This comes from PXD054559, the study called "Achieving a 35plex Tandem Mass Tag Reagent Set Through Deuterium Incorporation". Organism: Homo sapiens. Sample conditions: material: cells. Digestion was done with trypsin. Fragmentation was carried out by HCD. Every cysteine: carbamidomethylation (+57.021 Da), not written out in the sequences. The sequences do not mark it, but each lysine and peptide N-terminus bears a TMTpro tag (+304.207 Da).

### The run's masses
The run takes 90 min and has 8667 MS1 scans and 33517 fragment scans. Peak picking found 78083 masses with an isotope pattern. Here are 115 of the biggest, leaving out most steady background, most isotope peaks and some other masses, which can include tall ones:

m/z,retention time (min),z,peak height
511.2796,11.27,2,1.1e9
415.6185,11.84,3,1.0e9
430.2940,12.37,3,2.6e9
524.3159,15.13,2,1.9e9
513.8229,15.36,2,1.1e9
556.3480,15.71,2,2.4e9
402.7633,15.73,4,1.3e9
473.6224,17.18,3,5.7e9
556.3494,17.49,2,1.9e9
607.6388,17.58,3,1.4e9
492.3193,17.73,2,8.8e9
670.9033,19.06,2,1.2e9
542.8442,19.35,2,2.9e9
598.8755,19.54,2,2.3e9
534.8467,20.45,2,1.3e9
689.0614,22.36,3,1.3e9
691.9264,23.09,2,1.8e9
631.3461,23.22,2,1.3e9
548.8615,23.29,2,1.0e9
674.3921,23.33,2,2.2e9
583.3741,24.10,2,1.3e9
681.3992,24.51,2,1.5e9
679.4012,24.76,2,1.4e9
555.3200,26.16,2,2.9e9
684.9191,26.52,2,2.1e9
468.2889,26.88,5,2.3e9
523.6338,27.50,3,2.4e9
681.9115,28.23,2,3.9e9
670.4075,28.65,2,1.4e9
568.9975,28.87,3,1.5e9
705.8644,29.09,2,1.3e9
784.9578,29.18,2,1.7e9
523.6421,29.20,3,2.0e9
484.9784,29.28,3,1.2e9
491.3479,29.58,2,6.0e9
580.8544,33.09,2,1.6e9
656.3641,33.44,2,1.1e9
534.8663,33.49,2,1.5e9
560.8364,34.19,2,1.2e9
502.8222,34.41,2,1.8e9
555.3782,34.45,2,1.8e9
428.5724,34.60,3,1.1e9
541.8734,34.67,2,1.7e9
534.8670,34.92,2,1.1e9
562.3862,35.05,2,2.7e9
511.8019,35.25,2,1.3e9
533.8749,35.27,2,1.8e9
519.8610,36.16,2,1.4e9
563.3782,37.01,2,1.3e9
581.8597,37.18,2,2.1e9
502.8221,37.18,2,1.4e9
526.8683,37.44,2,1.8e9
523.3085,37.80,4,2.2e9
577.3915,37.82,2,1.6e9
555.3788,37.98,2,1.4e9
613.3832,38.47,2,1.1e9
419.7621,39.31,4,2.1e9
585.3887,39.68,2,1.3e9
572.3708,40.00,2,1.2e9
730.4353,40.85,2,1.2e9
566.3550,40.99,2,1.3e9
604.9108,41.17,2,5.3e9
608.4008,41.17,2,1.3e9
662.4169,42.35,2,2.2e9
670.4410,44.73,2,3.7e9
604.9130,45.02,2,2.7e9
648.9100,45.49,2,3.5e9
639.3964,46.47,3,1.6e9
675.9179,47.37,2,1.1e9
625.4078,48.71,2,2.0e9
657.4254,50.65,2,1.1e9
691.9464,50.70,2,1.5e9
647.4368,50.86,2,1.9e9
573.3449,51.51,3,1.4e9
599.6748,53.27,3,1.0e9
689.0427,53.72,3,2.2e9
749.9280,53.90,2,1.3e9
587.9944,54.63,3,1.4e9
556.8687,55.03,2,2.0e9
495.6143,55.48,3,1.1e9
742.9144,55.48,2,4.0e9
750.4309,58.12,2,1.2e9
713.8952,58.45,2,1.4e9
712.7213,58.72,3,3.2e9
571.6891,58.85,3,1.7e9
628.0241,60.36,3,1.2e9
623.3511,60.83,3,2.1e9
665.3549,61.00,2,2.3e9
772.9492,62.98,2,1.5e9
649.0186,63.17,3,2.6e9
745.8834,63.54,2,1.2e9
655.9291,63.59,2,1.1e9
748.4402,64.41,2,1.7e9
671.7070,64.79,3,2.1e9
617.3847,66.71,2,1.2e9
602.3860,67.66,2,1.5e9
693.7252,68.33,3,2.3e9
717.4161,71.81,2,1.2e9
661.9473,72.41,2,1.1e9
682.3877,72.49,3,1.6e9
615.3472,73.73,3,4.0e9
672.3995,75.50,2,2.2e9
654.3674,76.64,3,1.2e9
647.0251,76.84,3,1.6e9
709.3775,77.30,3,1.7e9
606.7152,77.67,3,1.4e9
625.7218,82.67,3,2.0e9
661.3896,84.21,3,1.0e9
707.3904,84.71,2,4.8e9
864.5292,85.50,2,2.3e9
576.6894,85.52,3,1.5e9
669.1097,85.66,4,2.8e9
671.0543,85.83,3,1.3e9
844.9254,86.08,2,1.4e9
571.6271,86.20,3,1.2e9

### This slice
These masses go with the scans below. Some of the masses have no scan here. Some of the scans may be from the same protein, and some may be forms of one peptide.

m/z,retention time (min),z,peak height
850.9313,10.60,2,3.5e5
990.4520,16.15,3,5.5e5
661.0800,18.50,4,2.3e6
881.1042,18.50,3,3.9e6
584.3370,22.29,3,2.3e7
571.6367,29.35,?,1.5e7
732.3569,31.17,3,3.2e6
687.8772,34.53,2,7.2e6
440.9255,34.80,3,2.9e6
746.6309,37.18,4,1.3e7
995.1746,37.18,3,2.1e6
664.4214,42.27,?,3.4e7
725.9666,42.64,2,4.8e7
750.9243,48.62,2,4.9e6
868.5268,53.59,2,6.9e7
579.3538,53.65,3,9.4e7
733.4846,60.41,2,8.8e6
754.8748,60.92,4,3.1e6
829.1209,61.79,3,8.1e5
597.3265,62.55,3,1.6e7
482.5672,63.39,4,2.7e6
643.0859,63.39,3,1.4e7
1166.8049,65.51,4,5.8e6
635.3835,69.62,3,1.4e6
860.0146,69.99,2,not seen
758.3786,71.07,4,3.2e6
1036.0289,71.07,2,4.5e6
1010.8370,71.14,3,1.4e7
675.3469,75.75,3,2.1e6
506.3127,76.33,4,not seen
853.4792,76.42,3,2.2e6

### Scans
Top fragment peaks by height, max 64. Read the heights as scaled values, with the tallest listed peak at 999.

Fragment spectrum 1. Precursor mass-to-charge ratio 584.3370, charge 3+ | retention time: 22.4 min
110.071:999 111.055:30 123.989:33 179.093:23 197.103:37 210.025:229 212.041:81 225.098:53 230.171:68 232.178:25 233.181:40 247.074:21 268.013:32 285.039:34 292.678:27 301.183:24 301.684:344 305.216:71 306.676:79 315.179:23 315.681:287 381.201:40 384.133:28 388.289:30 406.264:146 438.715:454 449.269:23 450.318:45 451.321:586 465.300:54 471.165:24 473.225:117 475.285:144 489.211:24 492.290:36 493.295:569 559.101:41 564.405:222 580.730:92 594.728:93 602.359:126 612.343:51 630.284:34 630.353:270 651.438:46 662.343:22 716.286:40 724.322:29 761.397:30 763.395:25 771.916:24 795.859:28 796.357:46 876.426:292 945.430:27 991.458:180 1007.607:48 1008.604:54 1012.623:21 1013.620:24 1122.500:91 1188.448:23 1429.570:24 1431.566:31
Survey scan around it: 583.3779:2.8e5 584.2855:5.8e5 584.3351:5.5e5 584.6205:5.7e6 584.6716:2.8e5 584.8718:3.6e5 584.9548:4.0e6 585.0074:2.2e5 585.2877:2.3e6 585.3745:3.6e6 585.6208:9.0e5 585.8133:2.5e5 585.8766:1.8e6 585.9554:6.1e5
Ions assigned: 110.071 = imm. H; 305.216 = cleaved tag; 451.321 = y1; 564.405 = y2; 651.438 = y3; 662.343 = b3; 763.395 = b4
Leading candidate: DNQTLSHSLK
Confidence in the match: 55%
Runners-up: n/a

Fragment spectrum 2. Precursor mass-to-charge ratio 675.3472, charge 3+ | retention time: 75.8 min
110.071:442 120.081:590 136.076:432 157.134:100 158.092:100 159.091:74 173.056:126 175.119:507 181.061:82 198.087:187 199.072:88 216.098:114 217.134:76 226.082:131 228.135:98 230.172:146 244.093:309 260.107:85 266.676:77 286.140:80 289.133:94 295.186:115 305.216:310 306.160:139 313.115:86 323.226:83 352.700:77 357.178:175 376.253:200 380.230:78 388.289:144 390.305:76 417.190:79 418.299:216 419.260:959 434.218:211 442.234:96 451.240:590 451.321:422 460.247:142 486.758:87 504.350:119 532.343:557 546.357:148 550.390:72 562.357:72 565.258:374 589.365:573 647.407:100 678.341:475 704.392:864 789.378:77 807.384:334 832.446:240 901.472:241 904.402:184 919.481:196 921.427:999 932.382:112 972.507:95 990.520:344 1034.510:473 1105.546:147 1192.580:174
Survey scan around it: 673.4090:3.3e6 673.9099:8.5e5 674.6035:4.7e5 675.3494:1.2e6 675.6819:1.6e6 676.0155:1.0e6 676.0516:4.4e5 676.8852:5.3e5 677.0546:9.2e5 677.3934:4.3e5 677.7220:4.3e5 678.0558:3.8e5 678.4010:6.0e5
Ions assigned: 158.092 = y1-NH3; 173.056 = internal-GD; 175.119 = y1; 198.087 = internal-QS-H2O; 216.098 = internal-QS; 228.135 = internal-IN; 244.093 = internal-DQ; 260.107 = internal-MQ; 286.140 = internal-IGD; 289.133 = y2-NH3; 305.216 = cleaved tag; 306.160 = y2; 357.178 = internal-INE; 417.190 = y3-NH3; 419.260 = b1; 434.218 = y3; 504.350 = a2; 532.343 = b2; 565.258 = y4; 589.365 = b3; 678.341 = y5; 704.392 = b4; 789.378 = y6-H2O; 807.384 = y6; 832.446 = b5; 901.472 = b6-H2O; 904.402 = y7-NH3; 919.481 = b6; 921.427 = y7; 972.507 = b7-H2O; 990.520 = b7; 1034.510 = y8; 1105.546 = y9; 1192.580 = y10
Leading candidate: NIGDQSAINELMQMR
Confidence in the match: 99%
Runners-up: n/a

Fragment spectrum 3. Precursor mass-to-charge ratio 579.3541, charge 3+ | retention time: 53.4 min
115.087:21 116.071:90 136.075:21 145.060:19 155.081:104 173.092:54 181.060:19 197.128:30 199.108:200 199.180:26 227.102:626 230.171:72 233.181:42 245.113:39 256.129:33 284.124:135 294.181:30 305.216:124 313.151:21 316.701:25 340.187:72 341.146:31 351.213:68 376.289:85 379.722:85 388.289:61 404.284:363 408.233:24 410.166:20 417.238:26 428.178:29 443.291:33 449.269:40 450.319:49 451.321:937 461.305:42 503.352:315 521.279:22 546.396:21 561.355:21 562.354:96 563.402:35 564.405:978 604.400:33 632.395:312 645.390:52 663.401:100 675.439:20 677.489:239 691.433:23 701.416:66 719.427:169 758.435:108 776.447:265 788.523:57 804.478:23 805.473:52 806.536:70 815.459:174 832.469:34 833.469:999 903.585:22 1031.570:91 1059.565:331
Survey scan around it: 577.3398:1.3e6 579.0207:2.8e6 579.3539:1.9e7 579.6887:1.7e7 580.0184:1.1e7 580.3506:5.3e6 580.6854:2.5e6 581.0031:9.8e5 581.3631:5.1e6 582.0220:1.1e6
Ions assigned: 145.060 = internal-SG; 155.081 = internal-GP; 199.108 = internal-PE-CO; 227.102 = internal-PE; 284.124 = internal-GPE; 305.216 = cleaved tag; 340.187 = internal-PEI; 341.146 = internal-GGPE; 376.289 = a1; 404.284 = b1; 443.291 = y5-H2O^2+; 451.321 = y1; 503.352 = b2; 546.396 = y2-H2O; 564.405 = y2; 604.400 = a3; 632.395 = b3; 677.489 = y3; 691.433 = a4; 701.416 = b4-H2O; 719.427 = b4; 758.435 = b5-H2O; 776.447 = b5; 788.523 = y4-H2O; 805.473 = a6; 806.536 = y4; 815.459 = b6-H2O; 833.469 = b6; 903.585 = y5; 1031.570 = a8; 1059.565 = b8
Leading candidate: VVESGGPEILK
Confidence in the match: 99%
Runners-up: n/a

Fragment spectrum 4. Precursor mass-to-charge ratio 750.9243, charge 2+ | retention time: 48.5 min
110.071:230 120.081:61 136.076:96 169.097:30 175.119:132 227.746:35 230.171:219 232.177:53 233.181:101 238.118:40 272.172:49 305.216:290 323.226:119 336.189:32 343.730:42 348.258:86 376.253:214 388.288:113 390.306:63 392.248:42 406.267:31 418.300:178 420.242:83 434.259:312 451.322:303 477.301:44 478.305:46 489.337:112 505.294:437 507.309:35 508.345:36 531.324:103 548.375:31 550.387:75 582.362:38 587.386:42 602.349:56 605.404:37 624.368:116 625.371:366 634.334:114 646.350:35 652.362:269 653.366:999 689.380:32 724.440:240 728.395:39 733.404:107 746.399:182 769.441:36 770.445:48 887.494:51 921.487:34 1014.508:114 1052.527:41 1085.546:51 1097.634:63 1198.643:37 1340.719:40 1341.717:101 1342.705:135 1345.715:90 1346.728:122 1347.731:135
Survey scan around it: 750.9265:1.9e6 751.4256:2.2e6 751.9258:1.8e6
Ions assigned: 305.216 = cleaved tag; 348.258 = a1; 376.253 = b1; 434.259 = y4^2+; 451.322 = y1; 477.301 = a2; 505.294 = b2; 582.362 = y2; 634.334 = b3; 733.404 = b4
Leading candidate: AEEVWMK
Confidence in the match: 95%
Runners-up: n/a

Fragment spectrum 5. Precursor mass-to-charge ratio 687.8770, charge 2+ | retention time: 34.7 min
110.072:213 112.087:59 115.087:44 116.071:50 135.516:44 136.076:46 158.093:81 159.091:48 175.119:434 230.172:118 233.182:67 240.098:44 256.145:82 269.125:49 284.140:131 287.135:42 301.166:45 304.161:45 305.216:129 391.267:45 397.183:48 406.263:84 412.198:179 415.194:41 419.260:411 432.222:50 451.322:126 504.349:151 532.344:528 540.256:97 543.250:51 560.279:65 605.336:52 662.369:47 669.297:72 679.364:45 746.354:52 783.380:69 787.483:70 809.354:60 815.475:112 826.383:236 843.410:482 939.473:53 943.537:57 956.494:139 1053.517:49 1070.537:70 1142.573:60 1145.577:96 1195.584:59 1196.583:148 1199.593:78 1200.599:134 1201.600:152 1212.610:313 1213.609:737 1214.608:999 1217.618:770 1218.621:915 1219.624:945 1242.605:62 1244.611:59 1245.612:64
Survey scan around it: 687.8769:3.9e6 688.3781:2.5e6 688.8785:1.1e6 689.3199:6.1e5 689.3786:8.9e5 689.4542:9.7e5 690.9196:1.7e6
Ions assigned: 112.087 = imm. R-NH3; 158.093 = y1-NH3; 159.091 = imm. W; 175.119 = y1; 287.135 = y2-NH3; 304.161 = y2; 305.216 = cleaved tag; 391.267 = a1; 412.198 = internal-PWQ; 415.194 = y3-NH3; 419.260 = b1; 432.222 = y3; 504.349 = a2; 532.344 = b2; 540.256 = internal-PWQQ; 543.250 = y4-NH3; 560.279 = y4; 669.297 = internal-PWQQE; 679.364 = precursor-NH3^2+; 746.354 = y5; 787.483 = a4; 815.475 = b4; 826.383 = y6-NH3; 843.410 = y6; 939.473 = y7-NH3; 943.537 = b5; 956.494 = y7
Leading candidate: NLPWQQER
Confidence in the match: 99%
Runners-up: n/a

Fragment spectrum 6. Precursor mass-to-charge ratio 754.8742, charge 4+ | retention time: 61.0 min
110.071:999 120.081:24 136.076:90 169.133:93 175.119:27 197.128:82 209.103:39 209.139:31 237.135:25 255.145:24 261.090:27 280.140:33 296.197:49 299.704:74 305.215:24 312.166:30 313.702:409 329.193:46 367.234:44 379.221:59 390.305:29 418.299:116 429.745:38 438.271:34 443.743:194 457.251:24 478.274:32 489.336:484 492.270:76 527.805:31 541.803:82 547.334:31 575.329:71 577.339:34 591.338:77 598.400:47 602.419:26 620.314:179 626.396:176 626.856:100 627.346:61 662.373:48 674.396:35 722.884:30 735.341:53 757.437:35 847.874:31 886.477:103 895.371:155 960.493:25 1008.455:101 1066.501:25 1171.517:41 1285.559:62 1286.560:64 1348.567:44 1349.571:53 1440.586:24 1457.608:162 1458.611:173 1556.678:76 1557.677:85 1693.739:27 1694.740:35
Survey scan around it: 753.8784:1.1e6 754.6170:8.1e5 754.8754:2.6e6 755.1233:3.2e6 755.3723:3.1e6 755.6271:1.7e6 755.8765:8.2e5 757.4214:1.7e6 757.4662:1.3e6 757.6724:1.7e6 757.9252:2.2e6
Ions assigned: 110.071 = imm. H; 136.076 = imm. Y; 169.133 = internal-PV-CO; 175.119 = y1; 197.128 = internal-PV; 209.103 = internal-AH; 209.139 = internal-HV-CO; 237.135 = internal-HV; 255.145 = y2-NH3; 261.090 = internal-ME; 280.140 = internal-AAH; 296.197 = internal-PVV; 305.215 = cleaved tag; 312.166 = y3-NH3; 313.702 = b3^2+; 329.193 = y3; 367.234 = internal-PVVA; 379.221 = b4^2+; 390.305 = a1; 418.299 = b1; 438.271 = internal-PVVAA; 443.743 = b5^2+; 457.251 = y4; 489.336 = b2; 492.270 = b6^2+; 541.803 = b7^2+; 575.329 = internal-PVVAAH; 591.338 = b8^2+; 598.400 = a3; 620.314 = y5; 626.396 = b3; 626.856 = b9^2+; 662.373 = b10^2+; 735.341 = y6; 757.437 = b4; 886.477 = b5; 895.371 = y7; 1008.455 = y8; 1171.517 = y9; 1285.559 = y10; 1286.560 = y10 M+1; 1440.586 = y12-NH3; 1457.608 = y12; 1458.611 = y12 M+1; 1556.678 = y13; 1557.677 = y13 M+1; 1693.739 = y14; 1694.740 = y14 M+1
Leading candidate: LAHMEPVVAAHVGDNYLCDYQGPR
Confidence in the match: 99%
Runners-up: n/a

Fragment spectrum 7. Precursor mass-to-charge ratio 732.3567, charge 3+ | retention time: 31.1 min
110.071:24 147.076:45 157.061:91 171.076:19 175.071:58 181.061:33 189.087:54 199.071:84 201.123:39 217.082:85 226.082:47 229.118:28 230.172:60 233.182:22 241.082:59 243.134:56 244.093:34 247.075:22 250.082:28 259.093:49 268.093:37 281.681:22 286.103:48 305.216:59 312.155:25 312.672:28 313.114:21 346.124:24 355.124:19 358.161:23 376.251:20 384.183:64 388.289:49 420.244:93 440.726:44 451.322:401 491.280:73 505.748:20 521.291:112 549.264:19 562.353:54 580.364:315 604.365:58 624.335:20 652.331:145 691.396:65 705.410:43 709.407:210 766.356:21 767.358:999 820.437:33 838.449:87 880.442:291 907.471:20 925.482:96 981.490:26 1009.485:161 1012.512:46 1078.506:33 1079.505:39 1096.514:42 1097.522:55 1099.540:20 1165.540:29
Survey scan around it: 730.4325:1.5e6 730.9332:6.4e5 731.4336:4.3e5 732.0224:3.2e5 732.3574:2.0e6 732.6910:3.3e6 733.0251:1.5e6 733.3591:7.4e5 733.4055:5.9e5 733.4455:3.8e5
Ions assigned: 147.076 = internal-SS-CO; 157.061 = internal-SS-H2O; 175.071 = internal-SS; 189.087 = internal-ES-CO; 199.071 = internal-ES-H2O; 201.123 = internal-DL-CO; 217.082 = internal-ES; 229.118 = internal-DL; 241.082 = internal-EE-H2O; 243.134 = internal-LE; 247.075 = internal-MD; 259.093 = internal-EE; 281.681 = y2-H2O^2+; 305.216 = cleaved tag; 346.124 = internal-SEE; 358.161 = internal-DLE; 420.244 = b1; 451.322 = y1; 521.291 = b2; 562.353 = y2-H2O; 580.364 = y2; 624.335 = a3; 652.331 = b3; 691.396 = y3-H2O; 709.407 = y3; 767.358 = b4; 820.437 = y4-H2O; 838.449 = y4; 880.442 = b5; 907.471 = y5-H2O; 925.482 = y5; 981.490 = a6; 1009.485 = b6; 1012.512 = y6; 1078.506 = b7-H2O; 1079.505 = b7-H2O M+1; 1096.514 = b7; 1097.522 = b7 M+1; 1099.540 = y7; 1165.540 = b8-H2O
Leading candidate: DTMDLESSSSEEEK
Confidence in the match: 99%
Runners-up: n/a

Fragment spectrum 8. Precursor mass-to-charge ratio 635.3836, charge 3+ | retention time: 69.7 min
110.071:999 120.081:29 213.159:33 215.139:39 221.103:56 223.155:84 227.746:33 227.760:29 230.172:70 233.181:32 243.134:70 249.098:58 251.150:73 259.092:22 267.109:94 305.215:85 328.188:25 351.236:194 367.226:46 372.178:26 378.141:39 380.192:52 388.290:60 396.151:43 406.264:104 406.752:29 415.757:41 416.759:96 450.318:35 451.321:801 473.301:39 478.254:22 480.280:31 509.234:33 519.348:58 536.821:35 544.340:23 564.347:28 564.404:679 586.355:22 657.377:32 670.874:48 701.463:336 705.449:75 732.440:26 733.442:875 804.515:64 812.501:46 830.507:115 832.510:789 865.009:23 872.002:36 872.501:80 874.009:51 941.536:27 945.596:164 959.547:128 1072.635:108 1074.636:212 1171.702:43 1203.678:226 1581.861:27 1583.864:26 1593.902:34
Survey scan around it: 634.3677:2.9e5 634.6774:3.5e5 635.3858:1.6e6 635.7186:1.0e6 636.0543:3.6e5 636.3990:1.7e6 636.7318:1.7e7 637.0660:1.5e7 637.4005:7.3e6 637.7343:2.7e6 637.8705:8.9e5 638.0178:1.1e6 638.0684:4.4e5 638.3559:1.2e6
Ions assigned: 110.071 = imm. H; 213.159 = internal-VL; 215.139 = internal-LE-CO; 223.155 = internal-HL-CO; 243.134 = internal-LE; 249.098 = internal-EH-H2O; 251.150 = internal-HL; 259.092 = internal-EE; 267.109 = internal-EH; 305.215 = cleaved tag; 328.188 = internal-LDV; 351.236 = y3^2+; 372.178 = internal-LEE; 378.141 = internal-EEH-H2O; 380.192 = internal-EHL; 396.151 = internal-EEH; 406.264 = b1; 406.752 = y4-H2O^2+; 415.757 = y4^2+; 451.321 = y1; 480.280 = y5^2+; 509.234 = internal-LEEH; 519.348 = b2; 536.821 = y6^2+; 564.404 = y2; 586.355 = y7^2+; 670.874 = b9^2+; 701.463 = y3; 705.449 = a4; 733.442 = b4; 804.515 = a5; 812.501 = y4-H2O; 830.507 = y4; 832.510 = b5; 941.536 = y5-H2O; 945.596 = b6; 959.547 = y5; 1072.635 = y6; 1074.636 = b7; 1171.702 = y7; 1203.678 = b8
Leading candidate: TLDVVLEEHLK
Confidence in the match: 99%
Runners-up: n/a

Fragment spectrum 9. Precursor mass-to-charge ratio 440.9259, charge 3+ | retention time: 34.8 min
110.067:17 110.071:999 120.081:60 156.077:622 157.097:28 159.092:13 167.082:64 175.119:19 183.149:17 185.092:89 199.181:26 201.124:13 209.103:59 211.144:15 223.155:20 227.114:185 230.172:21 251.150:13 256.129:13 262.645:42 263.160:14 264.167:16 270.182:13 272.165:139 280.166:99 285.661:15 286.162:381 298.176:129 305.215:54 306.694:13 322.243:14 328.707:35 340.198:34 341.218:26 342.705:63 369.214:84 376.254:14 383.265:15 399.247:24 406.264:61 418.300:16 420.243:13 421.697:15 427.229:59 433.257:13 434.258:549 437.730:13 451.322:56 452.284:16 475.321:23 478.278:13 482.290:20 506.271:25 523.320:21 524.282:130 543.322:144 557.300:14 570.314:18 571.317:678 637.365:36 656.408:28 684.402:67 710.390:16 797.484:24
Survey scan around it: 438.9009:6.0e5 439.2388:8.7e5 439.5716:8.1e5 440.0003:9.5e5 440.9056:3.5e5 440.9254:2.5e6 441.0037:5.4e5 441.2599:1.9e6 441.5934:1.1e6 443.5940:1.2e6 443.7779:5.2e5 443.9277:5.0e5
Ions assigned: 110.071 = imm. H; 156.077 = y1; 157.097 = internal-PS-CO; 167.082 = internal-PS-H2O; 183.149 = internal-LP-CO; 185.092 = internal-PS; 201.124 = internal-SL; 209.103 = y2-H2O; 211.144 = internal-LP; 223.155 = internal-HI-CO; 227.114 = y2; 251.150 = internal-HI; 262.645 = y5^2+; 280.166 = internal-LPS-H2O; 286.162 = b2^2+; 298.176 = internal-LPS; 305.215 = cleaved tag; 340.198 = y3; 342.705 = b3^2+; 369.214 = internal-PSLA; 399.247 = b4^2+; 406.264 = a1; 427.229 = y4; 434.258 = b1; 506.271 = y5-H2O; 524.282 = y5; 543.322 = a2; 571.317 = b2; 637.365 = y6; 656.408 = a3; 684.402 = b3; 797.484 = b4
Leading candidate: EHILPSLAH
Confidence in the match: 99%
Runners-up: n/a

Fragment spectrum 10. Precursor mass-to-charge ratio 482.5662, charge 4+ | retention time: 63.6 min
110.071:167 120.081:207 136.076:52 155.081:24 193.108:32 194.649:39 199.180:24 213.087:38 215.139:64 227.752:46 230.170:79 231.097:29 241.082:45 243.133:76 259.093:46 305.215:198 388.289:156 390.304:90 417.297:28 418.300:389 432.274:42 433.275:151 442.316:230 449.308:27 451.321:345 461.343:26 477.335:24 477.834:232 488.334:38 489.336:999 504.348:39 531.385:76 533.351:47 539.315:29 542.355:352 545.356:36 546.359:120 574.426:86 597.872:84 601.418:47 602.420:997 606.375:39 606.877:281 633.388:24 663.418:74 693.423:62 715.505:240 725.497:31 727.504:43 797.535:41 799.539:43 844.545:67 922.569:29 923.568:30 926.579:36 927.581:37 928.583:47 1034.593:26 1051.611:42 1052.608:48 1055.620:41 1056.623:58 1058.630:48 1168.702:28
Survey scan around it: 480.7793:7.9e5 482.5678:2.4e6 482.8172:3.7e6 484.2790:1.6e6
Ions assigned: 215.139 = internal-LE-CO; 231.097 = internal-EE-CO; 241.082 = internal-EE-H2O; 243.133 = internal-LE; 259.093 = internal-EE; 305.215 = cleaved tag; 390.304 = a1; 418.300 = b1; 442.316 = y2^2+; 451.321 = y1; 461.343 = a2; 477.834 = y3^2+; 489.336 = b2; 504.348 = internal-AK; 533.351 = y4-H2O^2+; 542.355 = y4^2+; 574.426 = a3; 597.872 = y5-H2O^2+; 602.420 = b3; 606.877 = y5^2+; 633.388 = internal-EAK; 663.418 = y6^2+; 715.505 = b4; 844.545 = b5
Leading candidate: IALLEEAKK
Confidence in the match: 99%
Runners-up: n/a

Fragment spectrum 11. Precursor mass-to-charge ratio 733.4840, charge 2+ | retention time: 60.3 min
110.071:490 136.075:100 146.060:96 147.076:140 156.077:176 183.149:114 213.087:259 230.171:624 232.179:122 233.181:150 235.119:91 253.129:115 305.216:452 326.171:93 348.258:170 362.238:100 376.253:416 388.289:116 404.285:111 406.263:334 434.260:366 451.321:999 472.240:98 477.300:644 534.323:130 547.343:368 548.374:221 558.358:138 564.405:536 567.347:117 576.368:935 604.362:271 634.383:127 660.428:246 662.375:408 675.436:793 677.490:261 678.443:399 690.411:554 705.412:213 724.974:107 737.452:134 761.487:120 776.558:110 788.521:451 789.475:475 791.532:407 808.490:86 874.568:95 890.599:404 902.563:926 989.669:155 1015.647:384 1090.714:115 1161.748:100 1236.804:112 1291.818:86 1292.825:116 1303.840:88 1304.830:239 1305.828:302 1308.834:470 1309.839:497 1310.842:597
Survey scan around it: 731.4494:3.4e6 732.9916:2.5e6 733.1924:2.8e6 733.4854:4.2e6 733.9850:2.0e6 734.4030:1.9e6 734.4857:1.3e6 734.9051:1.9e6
Ions assigned: 305.216 = cleaved tag; 348.258 = a1; 376.253 = b1; 451.321 = y1; 477.300 = b2; 548.374 = a3; 558.358 = b3-H2O; 564.405 = y2; 576.368 = b3; 675.436 = b4; 678.443 = y3; 724.974 = precursor-NH3^2+; 788.521 = b5; 791.532 = y4; 874.568 = a6; 890.599 = y5; 902.563 = b6; 989.669 = y6; 1015.647 = b7; 1090.714 = y7
Leading candidate: ATVVLNIK
Confidence in the match: 98%
Runners-up: n/a

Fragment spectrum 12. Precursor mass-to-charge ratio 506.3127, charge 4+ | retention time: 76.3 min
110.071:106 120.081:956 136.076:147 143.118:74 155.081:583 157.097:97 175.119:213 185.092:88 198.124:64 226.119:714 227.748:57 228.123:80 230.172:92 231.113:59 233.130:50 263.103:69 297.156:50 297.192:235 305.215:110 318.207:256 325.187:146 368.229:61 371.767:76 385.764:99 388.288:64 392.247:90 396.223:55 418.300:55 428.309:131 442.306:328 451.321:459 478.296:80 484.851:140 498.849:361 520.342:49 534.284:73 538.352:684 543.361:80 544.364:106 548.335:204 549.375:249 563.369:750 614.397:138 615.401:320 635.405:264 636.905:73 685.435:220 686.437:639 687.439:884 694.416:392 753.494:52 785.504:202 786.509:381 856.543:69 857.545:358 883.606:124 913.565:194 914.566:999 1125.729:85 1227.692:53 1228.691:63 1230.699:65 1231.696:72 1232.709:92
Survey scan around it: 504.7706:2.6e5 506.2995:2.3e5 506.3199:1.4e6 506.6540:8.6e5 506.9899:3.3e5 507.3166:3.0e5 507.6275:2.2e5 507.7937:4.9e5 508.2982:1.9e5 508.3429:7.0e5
Ions assigned: 120.081 = imm. F; 305.215 = cleaved tag; 318.207 = y3^2+; 385.764 = b4^2+; 442.306 = b5^2+; 451.321 = y1; 498.849 = b6^2+; 520.342 = y2-H2O; 538.352 = y2; 563.369 = b7^2+; 635.405 = y3; 636.905 = b8^2+; 694.416 = b9^2+; 753.494 = b4-NH3; 883.606 = b5; 1125.729 = b7
Leading candidate: RPVLLIEFDPSK
Confidence in the match: 99%
Runners-up: n/a

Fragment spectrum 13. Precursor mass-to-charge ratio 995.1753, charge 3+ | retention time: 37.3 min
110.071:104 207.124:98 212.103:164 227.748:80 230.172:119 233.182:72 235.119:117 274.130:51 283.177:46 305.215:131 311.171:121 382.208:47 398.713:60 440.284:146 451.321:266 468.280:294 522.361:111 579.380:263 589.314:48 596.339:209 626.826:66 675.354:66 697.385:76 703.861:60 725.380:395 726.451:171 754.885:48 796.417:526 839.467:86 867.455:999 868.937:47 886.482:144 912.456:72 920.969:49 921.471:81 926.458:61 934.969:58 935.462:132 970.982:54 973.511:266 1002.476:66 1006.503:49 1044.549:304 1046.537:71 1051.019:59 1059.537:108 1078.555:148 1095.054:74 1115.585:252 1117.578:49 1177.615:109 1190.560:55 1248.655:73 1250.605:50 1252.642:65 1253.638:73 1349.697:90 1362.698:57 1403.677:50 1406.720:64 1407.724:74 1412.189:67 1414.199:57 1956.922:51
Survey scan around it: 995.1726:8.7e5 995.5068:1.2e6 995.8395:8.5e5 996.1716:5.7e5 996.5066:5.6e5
Ions assigned: 110.071 = imm. H; 207.124 = internal-PH-CO; 212.103 = internal-PN; 235.119 = internal-PH; 305.215 = cleaved tag; 311.171 = internal-PNV; 382.208 = internal-APNV; 440.284 = a1; 451.321 = y1; 468.280 = b1; 522.361 = y2; 579.380 = y3; 596.339 = b2; 626.826 = y9^2+; 675.354 = y10^2+; 697.385 = a3; 703.861 = y11^2+; 725.380 = b3; 726.451 = y4; 796.417 = b4; 867.455 = b5; 886.482 = y5; 926.458 = b15-NH3^2+; 934.969 = b15^2+; 973.511 = y6; 1044.549 = y7; 1078.555 = b7; 1115.585 = y8; 1177.615 = b8; 1248.655 = b9; 1252.642 = y9; 1253.638 = y9 M+1; 1349.697 = y10; 1362.698 = b10; 1406.720 = y11; 1407.724 = y11 M+1
Leading candidate: YQEAAPNVANNTGPHAASCFGAK
Confidence in the match: 99%
Runners-up: n/a

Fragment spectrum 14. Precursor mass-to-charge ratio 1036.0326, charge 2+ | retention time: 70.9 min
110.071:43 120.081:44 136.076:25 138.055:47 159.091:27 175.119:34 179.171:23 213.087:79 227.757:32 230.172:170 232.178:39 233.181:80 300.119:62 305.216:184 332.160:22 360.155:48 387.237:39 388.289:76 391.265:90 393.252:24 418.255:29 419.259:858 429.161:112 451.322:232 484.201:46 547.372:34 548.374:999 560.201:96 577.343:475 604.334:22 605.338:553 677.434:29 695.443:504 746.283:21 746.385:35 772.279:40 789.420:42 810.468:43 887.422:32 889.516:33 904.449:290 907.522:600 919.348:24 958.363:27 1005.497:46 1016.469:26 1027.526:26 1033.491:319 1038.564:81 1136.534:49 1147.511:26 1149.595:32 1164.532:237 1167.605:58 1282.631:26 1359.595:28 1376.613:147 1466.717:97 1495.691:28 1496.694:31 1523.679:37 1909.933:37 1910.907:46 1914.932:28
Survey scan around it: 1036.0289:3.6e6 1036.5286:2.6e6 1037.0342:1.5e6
Ions assigned: 120.081 = imm. F; 159.091 = imm. W; 213.087 = internal-PD; 300.119 = internal-PSD; 305.216 = cleaved tag; 360.155 = internal-PDF; 391.265 = a1; 419.259 = b1; 429.161 = internal-PSDE; 451.322 = y1; 548.374 = y2; 560.201 = internal-PSDEM; 577.343 = a2; 605.338 = b2; 677.434 = y3-H2O; 695.443 = y3; 789.420 = b4; 810.468 = y4; 887.422 = b5-NH3; 889.516 = y5-H2O; 904.449 = b5; 907.522 = y5; 1005.497 = a6; 1016.469 = b6-NH3; 1033.491 = b6; 1038.564 = y6; 1136.534 = a7; 1147.511 = b7-NH3; 1149.595 = y7-H2O; 1164.532 = b7; 1167.605 = y7; 1282.631 = y8; 1359.595 = b9-NH3; 1376.613 = b9; 1466.717 = y10; 1495.691 = a10; 1496.694 = a10 M+1; 1523.679 = b10
Leading candidate: NWPSDEMPDFPK
Confidence in the match: 99%
Runners-up: n/a

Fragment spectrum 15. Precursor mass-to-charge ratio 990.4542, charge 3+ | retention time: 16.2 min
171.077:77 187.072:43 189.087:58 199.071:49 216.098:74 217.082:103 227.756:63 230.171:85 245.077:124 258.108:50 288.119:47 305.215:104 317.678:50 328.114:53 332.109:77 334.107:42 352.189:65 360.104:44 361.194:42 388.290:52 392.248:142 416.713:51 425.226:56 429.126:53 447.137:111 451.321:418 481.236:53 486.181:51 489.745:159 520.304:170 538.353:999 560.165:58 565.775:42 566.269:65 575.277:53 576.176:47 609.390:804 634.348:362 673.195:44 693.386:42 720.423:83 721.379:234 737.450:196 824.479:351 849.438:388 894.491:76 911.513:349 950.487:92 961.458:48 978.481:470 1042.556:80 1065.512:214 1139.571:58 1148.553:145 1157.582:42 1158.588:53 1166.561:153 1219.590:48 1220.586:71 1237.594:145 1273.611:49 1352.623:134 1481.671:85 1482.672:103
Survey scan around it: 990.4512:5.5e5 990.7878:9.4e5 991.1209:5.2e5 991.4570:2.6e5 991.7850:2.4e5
Ions assigned: 171.077 = internal-ST-H2O; 187.072 = internal-AD; 189.087 = internal-ST; 199.071 = internal-ES-H2O; 216.098 = internal-SQ; 217.082 = internal-ES; 245.077 = internal-DE; 258.108 = internal-QE; 288.119 = internal-TAD; 305.215 = cleaved tag; 332.109 = internal-DES; 334.107 = internal-DMS; 360.104 = internal-EDD; 392.248 = b1; 447.137 = internal-SEDD; 451.321 = y1; 520.304 = b2; 538.353 = y2; 609.390 = y3; 634.348 = b3; 693.386 = a4; 720.423 = y4-NH3; 721.379 = b4; 737.450 = y4; 824.479 = y5; 849.438 = b5; 894.491 = y6-NH3; 911.513 = y6; 950.487 = a6; 961.458 = b6-NH3; 978.481 = b6; 1042.556 = y7; 1065.512 = b7; 1139.571 = y8-H2O; 1148.553 = b8-H2O; 1157.582 = y8; 1158.588 = y8 M+1; 1166.561 = b8; 1219.590 = b9-H2O; 1220.586 = b9-H2O M+1; 1237.594 = b9; 1352.623 = b10; 1481.671 = b11; 1482.672 = b11 M+1
Leading candidate: SQNSQESTADESEDDMSSQASK
Confidence in the match: 99%
Runners-up: n/a

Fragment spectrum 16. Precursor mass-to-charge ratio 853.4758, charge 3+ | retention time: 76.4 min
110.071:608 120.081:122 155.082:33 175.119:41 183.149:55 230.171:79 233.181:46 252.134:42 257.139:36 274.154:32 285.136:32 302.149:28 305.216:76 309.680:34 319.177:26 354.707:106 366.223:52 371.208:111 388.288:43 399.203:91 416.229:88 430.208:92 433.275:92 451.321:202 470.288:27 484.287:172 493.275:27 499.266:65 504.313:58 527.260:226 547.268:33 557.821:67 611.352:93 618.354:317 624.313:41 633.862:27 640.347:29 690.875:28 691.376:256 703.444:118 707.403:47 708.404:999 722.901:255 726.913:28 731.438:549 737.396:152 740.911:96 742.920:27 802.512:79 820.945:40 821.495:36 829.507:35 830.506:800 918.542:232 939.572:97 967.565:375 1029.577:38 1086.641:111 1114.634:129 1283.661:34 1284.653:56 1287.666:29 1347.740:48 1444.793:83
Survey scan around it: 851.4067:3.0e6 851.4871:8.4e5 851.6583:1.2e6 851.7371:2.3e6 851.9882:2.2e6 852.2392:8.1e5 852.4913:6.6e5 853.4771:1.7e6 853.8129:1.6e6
Ions assigned: 110.071 = imm. H; 120.081 = imm. F; 155.082 = internal-PG; 252.134 = internal-PPG; 257.139 = internal-HF-CO; 285.136 = internal-HF; 302.149 = internal-PGF; 305.216 = cleaved tag; 354.707 = y3^2+; 399.203 = internal-FPPG; 430.208 = internal-PGFQ; 433.275 = b1; 451.321 = y1; 484.287 = b6^2+; 504.313 = b2; 527.260 = internal-PPGFQ; 557.821 = b7^2+; 611.352 = y2; 618.354 = b3; 624.313 = internal-PPGFQP; 640.347 = internal-PGFQPI; 691.376 = y3-NH3; 703.444 = a4; 708.404 = y3; 722.901 = y10^2+; 731.438 = b4; 802.512 = a5; 820.945 = b12^2+; 821.495 = y4; 830.506 = b5; 918.542 = y5; 939.572 = a6; 967.565 = b6; 1029.577 = y6-NH3; 1086.641 = a7; 1114.634 = b7; 1347.740 = y9; 1444.793 = y10
Leading candidate: QANLVHFPPGFQPIPCK
Confidence in the match: 99%
Runners-up: n/a

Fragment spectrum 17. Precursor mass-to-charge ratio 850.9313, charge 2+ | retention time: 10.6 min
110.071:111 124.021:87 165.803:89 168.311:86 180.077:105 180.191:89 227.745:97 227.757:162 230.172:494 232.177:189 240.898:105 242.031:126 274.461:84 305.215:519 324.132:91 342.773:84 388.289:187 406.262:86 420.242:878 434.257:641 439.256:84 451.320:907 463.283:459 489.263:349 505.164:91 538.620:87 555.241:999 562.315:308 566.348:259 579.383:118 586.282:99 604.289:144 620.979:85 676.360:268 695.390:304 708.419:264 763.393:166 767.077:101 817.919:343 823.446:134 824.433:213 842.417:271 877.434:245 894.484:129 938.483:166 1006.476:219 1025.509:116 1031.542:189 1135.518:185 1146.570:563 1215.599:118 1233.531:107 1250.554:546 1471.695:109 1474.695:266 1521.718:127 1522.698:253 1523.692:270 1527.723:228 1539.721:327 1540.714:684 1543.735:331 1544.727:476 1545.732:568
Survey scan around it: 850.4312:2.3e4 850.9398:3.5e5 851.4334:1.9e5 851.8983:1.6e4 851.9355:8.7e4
Ions assigned: 305.215 = cleaved tag; 406.262 = a1; 434.257 = b1; 451.320 = y1; 562.315 = b2; 566.348 = y2; 676.360 = b3; 695.390 = y3; 763.393 = b4; 824.433 = y4; 842.417 = precursor-NH3^2+; 877.434 = b5; 938.483 = y5; 1006.476 = b6; 1025.509 = y6; 1135.518 = b7; 1233.531 = b8-NH3; 1250.554 = b8
Leading candidate: EQNSNEEDK
Confidence in the match: 99%
Runners-up: n/a

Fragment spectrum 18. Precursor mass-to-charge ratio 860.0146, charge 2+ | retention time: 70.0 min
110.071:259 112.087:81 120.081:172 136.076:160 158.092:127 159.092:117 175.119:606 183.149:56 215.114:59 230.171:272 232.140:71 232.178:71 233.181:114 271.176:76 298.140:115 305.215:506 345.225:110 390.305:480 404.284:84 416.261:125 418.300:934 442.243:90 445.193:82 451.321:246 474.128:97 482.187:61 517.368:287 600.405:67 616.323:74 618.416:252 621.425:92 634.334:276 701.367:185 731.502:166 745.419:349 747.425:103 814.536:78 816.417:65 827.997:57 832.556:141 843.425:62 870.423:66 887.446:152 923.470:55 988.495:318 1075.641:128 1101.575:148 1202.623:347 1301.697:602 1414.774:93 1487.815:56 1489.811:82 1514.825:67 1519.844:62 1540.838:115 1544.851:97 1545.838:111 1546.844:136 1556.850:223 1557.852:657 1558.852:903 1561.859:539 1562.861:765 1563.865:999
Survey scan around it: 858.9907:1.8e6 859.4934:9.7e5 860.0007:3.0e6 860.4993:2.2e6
Ions assigned: none made
Leading candidate: unknown

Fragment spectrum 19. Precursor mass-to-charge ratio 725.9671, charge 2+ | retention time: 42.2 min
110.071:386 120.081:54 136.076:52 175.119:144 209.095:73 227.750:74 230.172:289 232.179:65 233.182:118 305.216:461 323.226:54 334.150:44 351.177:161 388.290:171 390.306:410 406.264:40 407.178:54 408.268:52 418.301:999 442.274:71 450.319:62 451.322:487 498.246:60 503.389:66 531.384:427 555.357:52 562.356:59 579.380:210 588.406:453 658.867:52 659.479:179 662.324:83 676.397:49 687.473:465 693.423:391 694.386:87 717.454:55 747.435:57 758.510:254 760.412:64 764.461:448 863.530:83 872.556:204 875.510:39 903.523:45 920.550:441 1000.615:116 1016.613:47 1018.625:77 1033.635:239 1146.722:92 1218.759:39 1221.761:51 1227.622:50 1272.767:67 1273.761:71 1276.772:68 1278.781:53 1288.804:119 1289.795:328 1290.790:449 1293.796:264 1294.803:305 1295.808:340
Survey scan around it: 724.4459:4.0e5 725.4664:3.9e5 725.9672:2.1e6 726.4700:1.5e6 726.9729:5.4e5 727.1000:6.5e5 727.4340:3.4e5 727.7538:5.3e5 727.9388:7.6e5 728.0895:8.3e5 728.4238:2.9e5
Ions assigned: 305.216 = cleaved tag; 390.306 = a1; 418.301 = b1; 451.322 = y1; 503.389 = a2; 531.384 = b2; 562.356 = y2-NH3; 579.380 = y2; 588.406 = b3; 659.479 = a4; 676.397 = y3-NH3; 687.473 = b4; 693.423 = y3; 717.454 = precursor-NH3^2+; 747.435 = y4-NH3; 758.510 = b5; 764.461 = y4; 863.530 = y5; 872.556 = b6; 903.523 = y6-NH3; 920.550 = y6; 1000.615 = b7; 1016.613 = y7-NH3; 1033.635 = y7
Leading candidate: LIGVANQK
Confidence in the match: 99%
Runners-up: n/a

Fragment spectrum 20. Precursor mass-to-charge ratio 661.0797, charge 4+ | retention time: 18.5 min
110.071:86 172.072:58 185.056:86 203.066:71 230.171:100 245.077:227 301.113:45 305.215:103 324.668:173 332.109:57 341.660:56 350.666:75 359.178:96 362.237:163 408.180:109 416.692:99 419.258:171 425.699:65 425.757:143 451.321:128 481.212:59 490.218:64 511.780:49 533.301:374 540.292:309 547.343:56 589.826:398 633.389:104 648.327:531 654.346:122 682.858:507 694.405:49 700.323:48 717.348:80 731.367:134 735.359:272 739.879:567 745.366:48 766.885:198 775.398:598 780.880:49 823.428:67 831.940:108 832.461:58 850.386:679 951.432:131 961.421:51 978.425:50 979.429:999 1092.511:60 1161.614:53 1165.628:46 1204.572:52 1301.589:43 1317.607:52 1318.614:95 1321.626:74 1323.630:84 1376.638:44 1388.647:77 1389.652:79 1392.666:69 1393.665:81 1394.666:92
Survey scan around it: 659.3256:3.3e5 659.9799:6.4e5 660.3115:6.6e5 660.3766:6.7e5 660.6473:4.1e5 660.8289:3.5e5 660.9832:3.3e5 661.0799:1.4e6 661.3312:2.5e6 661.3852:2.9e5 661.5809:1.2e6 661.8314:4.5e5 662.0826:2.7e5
Ions assigned: 172.072 = internal-GN; 185.056 = internal-DS-H2O; 203.066 = internal-DS; 245.077 = internal-DE; 301.113 = internal-NGE; 305.215 = cleaved tag; 332.109 = internal-SDE; 362.237 = b1; 419.258 = b2; 425.757 = y4^2+; 451.321 = y1; 511.780 = y6^2+; 533.301 = b3; 540.292 = y7^2+; 589.826 = y8^2+; 648.327 = b4; 654.346 = y9^2+; 682.858 = y10^2+; 694.405 = y3; 717.348 = b5-H2O; 731.367 = y11-NH3^2+; 735.359 = b5; 739.879 = y11^2+; 766.885 = y12-NH3^2+; 775.398 = y12^2+; 823.428 = y13-NH3^2+; 831.940 = y13^2+; 850.386 = b6; 951.432 = a7; 961.421 = b7-H2O; 979.429 = b7; 1092.511 = b8; 1161.614 = y8-NH3
Leading candidate: GGNDSDELANGEVGGDRNEK
Confidence in the match: 99%
Runners-up: n/a

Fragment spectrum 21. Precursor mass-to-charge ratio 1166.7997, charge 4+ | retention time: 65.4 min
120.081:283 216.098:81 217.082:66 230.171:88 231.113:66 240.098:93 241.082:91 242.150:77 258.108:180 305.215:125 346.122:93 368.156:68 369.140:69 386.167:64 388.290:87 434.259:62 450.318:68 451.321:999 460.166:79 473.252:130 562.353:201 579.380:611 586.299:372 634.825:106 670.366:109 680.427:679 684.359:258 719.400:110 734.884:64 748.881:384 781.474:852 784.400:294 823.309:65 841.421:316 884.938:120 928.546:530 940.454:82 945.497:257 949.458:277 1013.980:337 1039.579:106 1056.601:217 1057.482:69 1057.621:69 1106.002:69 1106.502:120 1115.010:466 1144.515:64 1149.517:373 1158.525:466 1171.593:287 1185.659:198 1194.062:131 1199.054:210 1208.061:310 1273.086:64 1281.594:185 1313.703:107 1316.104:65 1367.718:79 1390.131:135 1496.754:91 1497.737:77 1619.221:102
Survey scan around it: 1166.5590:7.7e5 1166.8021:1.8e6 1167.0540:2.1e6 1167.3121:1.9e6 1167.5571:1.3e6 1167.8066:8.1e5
Ions assigned: 120.081 = imm. F; 217.082 = internal-SE; 240.098 = internal-QE-H2O; 242.150 = internal-LQ; 258.108 = internal-QE; 305.215 = cleaved tag; 346.122 = internal-SEE; 368.156 = internal-QEQ-H2O; 386.167 = internal-QEQ; 434.259 = b1; 451.321 = y1; 460.166 = internal-NSEE; 473.252 = b5^2+; 579.380 = y2; 586.299 = b7^2+; 634.825 = b8^2+; 680.427 = y3; 684.359 = b9^2+; 719.400 = b3; 748.881 = b10^2+; 781.474 = y4; 784.400 = b11^2+; 841.421 = b12^2+; 884.938 = b13^2+; 928.546 = y5; 940.454 = b14-H2O^2+; 945.497 = b5; 949.458 = b14^2+; 1013.980 = b15^2+; 1039.579 = y6-NH3; 1056.601 = y6; 1106.002 = b17-H2O^2+; 1106.502 = b17-NH3^2+; 1115.010 = b17^2+; 1149.517 = b18-H2O^2+; 1158.525 = b18^2+; 1171.593 = b7; 1199.054 = b19-H2O^2+; 1208.061 = b19^2+; 1273.086 = b20-NH3^2+; 1281.594 = b20^2+; 1313.703 = y8; 1316.104 = b21-H2O^2+; 1367.718 = b9; 1496.754 = b10
Leading candidate: EREPEPEPVEANSEESDSVFSEN(deam)TEDLQEQFTTQK
Confidence in the match: 60%
Runners-up: EREPEPEPVEANSEESDSVFSENTEDLQEQFTTQK isolated at M+1 - 30%
The extra dalton could be deamidation or an isotope peak.

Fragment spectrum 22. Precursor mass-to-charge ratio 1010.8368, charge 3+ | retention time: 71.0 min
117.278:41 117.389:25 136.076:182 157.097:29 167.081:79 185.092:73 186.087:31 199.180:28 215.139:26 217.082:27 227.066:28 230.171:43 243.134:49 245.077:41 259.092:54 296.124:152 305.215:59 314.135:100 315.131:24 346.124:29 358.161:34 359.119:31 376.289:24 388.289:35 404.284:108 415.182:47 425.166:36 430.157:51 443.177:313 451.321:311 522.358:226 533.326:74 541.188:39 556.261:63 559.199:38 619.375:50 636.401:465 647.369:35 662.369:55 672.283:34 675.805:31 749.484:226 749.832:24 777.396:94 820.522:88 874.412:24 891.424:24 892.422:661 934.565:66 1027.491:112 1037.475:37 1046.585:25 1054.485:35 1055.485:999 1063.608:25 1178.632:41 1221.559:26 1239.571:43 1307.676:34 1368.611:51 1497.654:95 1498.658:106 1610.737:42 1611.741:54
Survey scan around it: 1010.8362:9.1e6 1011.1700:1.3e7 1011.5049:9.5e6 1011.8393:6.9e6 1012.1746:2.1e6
Ions assigned: 136.076 = imm. Y; 157.097 = internal-PS-CO; 167.081 = internal-PS-H2O; 185.092 = internal-PS; 186.087 = internal-NA; 215.139 = internal-EL-CO; 217.082 = internal-SE; 227.066 = internal-ED-H2O; 243.134 = internal-EL; 245.077 = internal-ED; 259.092 = internal-EE; 296.124 = internal-PSE-H2O; 305.215 = cleaved tag; 314.135 = internal-PSE; 315.131 = internal-ENA; 346.124 = internal-SEE; 358.161 = internal-LED; 359.119 = internal-DEN; 376.289 = a1; 404.284 = b1; 430.157 = internal-DENA; 443.177 = internal-PSEE; 451.321 = y1; 522.358 = y2; 533.326 = b2; 556.261 = internal-PSEEL; 619.375 = y3-NH3; 636.401 = y3; 662.369 = b3; 749.484 = y4; 777.396 = b4; 820.522 = y5; 874.412 = b5-H2O; 892.422 = b5; 934.565 = y6; 1027.491 = a6; 1037.475 = b6-H2O; 1046.585 = y7-NH3; 1055.485 = b6; 1063.608 = y7; 1178.632 = y8; 1221.559 = b8-H2O; 1239.571 = b8; 1307.676 = y9; 1368.611 = b9; 1497.654 = b10; 1498.658 = b10 M+1; 1610.737 = b11; 1611.741 = b11 M+1
Leading candidate: VEEDDYPSEELLEDENAINAK
Confidence in the match: 99%
Runners-up: n/a

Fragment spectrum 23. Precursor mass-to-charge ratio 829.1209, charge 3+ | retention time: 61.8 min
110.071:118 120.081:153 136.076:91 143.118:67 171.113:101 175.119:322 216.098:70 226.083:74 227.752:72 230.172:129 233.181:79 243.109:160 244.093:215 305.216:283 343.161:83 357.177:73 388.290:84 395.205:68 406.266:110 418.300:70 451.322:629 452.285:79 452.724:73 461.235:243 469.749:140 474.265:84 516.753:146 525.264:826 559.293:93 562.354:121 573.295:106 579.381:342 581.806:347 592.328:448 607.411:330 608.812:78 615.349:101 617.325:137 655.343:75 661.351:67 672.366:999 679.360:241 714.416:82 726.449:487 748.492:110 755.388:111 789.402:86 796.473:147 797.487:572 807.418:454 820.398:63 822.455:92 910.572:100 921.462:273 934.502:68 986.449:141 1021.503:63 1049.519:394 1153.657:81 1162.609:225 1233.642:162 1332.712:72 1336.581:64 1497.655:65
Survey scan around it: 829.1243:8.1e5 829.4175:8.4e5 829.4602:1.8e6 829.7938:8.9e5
Ions assigned: 120.081 = imm. F; 143.118 = internal-AV-CO; 171.113 = internal-AV; 216.098 = internal-SQ; 243.109 = internal-QN; 244.093 = internal-DQ; 305.216 = cleaved tag; 343.161 = internal-VDQ; 357.177 = internal-DQI; 406.266 = b1; 451.322 = y1; 562.354 = y2-NH3; 579.381 = y2; 592.328 = b3; 661.351 = b4-H2O; 679.360 = b4; 726.449 = y3; 789.402 = b5-H2O; 797.487 = y4; 807.418 = b5; 910.572 = y5; 921.462 = b6; 1049.519 = b7; 1153.657 = y7; 1162.609 = b8; 1233.642 = b9; 1332.712 = b10
Leading candidate: TGESQNQLAVDQIAFQK
Confidence in the match: 99%
Runners-up: n/a

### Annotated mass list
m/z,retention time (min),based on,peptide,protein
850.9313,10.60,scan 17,EQNSNEEDK,MIA3
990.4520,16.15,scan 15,SQNSQESTADESEDDMSSQASK,FANCD2
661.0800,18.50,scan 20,GGNDSDELANGEVGGDRNEK,MIA3
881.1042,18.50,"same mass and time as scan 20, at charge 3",GGNDSDELANGEVGGDRNEK,MIA3
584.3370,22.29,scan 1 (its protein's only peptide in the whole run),DNQTLSHSLK (uncertain),"USE1, if the peptide is right (rests on one peptide)"
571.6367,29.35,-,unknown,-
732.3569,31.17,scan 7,DTMDLESSSSEEEK,MIA3
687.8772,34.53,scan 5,NLPWQQER,MIA3
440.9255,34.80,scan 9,EHILPSLAH,HDHD3
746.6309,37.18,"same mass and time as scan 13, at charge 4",YQEAAPNVANNTGPHAASCFGAK,CTNND1
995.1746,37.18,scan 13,YQEAAPNVANNTGPHAASCFGAK,CTNND1
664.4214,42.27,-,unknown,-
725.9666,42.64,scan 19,LIGVANQK,HEATR1
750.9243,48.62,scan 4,AEEVWMK,ERCC4
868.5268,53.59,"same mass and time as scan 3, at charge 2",VVESGGPEILK,HEATR1
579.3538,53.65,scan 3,VVESGGPEILK,HEATR1
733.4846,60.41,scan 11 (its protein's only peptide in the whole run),ATVVLNIK,PCDH7 (rests on one peptide)
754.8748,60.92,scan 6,LAHMEPVVAAHVGDNYLCDYQGPR,HDHD3
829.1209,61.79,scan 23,TGESQNQLAVDQIAFQK,FANCD2
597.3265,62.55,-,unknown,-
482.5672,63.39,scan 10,IALLEEAKK,RDX
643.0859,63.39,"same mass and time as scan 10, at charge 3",IALLEEAKK,RDX
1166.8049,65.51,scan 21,EREPEPEPVEANSEESDSVFSEN(deam)TEDLQEQFTTQK (uncertain),MIA3
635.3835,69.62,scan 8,TLDVVLEEHLK,HEATR1
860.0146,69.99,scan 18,unknown,-
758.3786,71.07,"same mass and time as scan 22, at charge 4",VEEDDYPSEELLEDENAINAK,MIA3
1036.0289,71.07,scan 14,NWPSDEMPDFPK,ARHGAP1
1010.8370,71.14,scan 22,VEEDDYPSEELLEDENAINAK,MIA3
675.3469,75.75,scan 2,NIGDQSAINELMQMR,SRP68
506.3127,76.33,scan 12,RPVLLIEFDPSK,ERCC4
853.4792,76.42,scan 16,QANLVHFPPGFQPIPCK,SRP68

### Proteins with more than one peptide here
- Scans 2 and 16: 2 peptides of Signal recognition particle subunit SRP68 (SRP68, Q9UHB9). These scans cover residues 250-264 and 571-587 of its 627 residues.
- Scans 3, 8 and 19: 3 peptides of HEAT repeat-containing protein 1 (HEATR1, Q9H583). These scans cover residues 439-449, 656-663 and 1534-1544 of its 2144 residues.
- Scans 4 and 12: 2 peptides of DNA repair endonuclease XPF (ERCC4, Q92889). These scans cover residues 446-452 and 754-765 of its 916 residues.
- Scans 5, 7, 17, 20, 21 and 22: 6 peptides of Transport and Golgi organization protein 1 homolog (MIA3, Q5JRA6). These scans cover residues 174-208, 355-363, 399-412, 654-661, 720-740 and 1427-1446 of its 1907 residues.
- Scans 6 and 9: 2 peptides of Haloacid dehalogenase-like hydrolase domain-containing protein 3 (HDHD3, Q9BSH5). These scans cover residues 179-202 and 228-236 of its 251 residues.
- Scans 15 and 23: 2 peptides of Fanconi anemia group D2 protein (FANCD2, Q9BXW9). These scans cover residues 61-77 and 1401-1422 of its 1451 residues.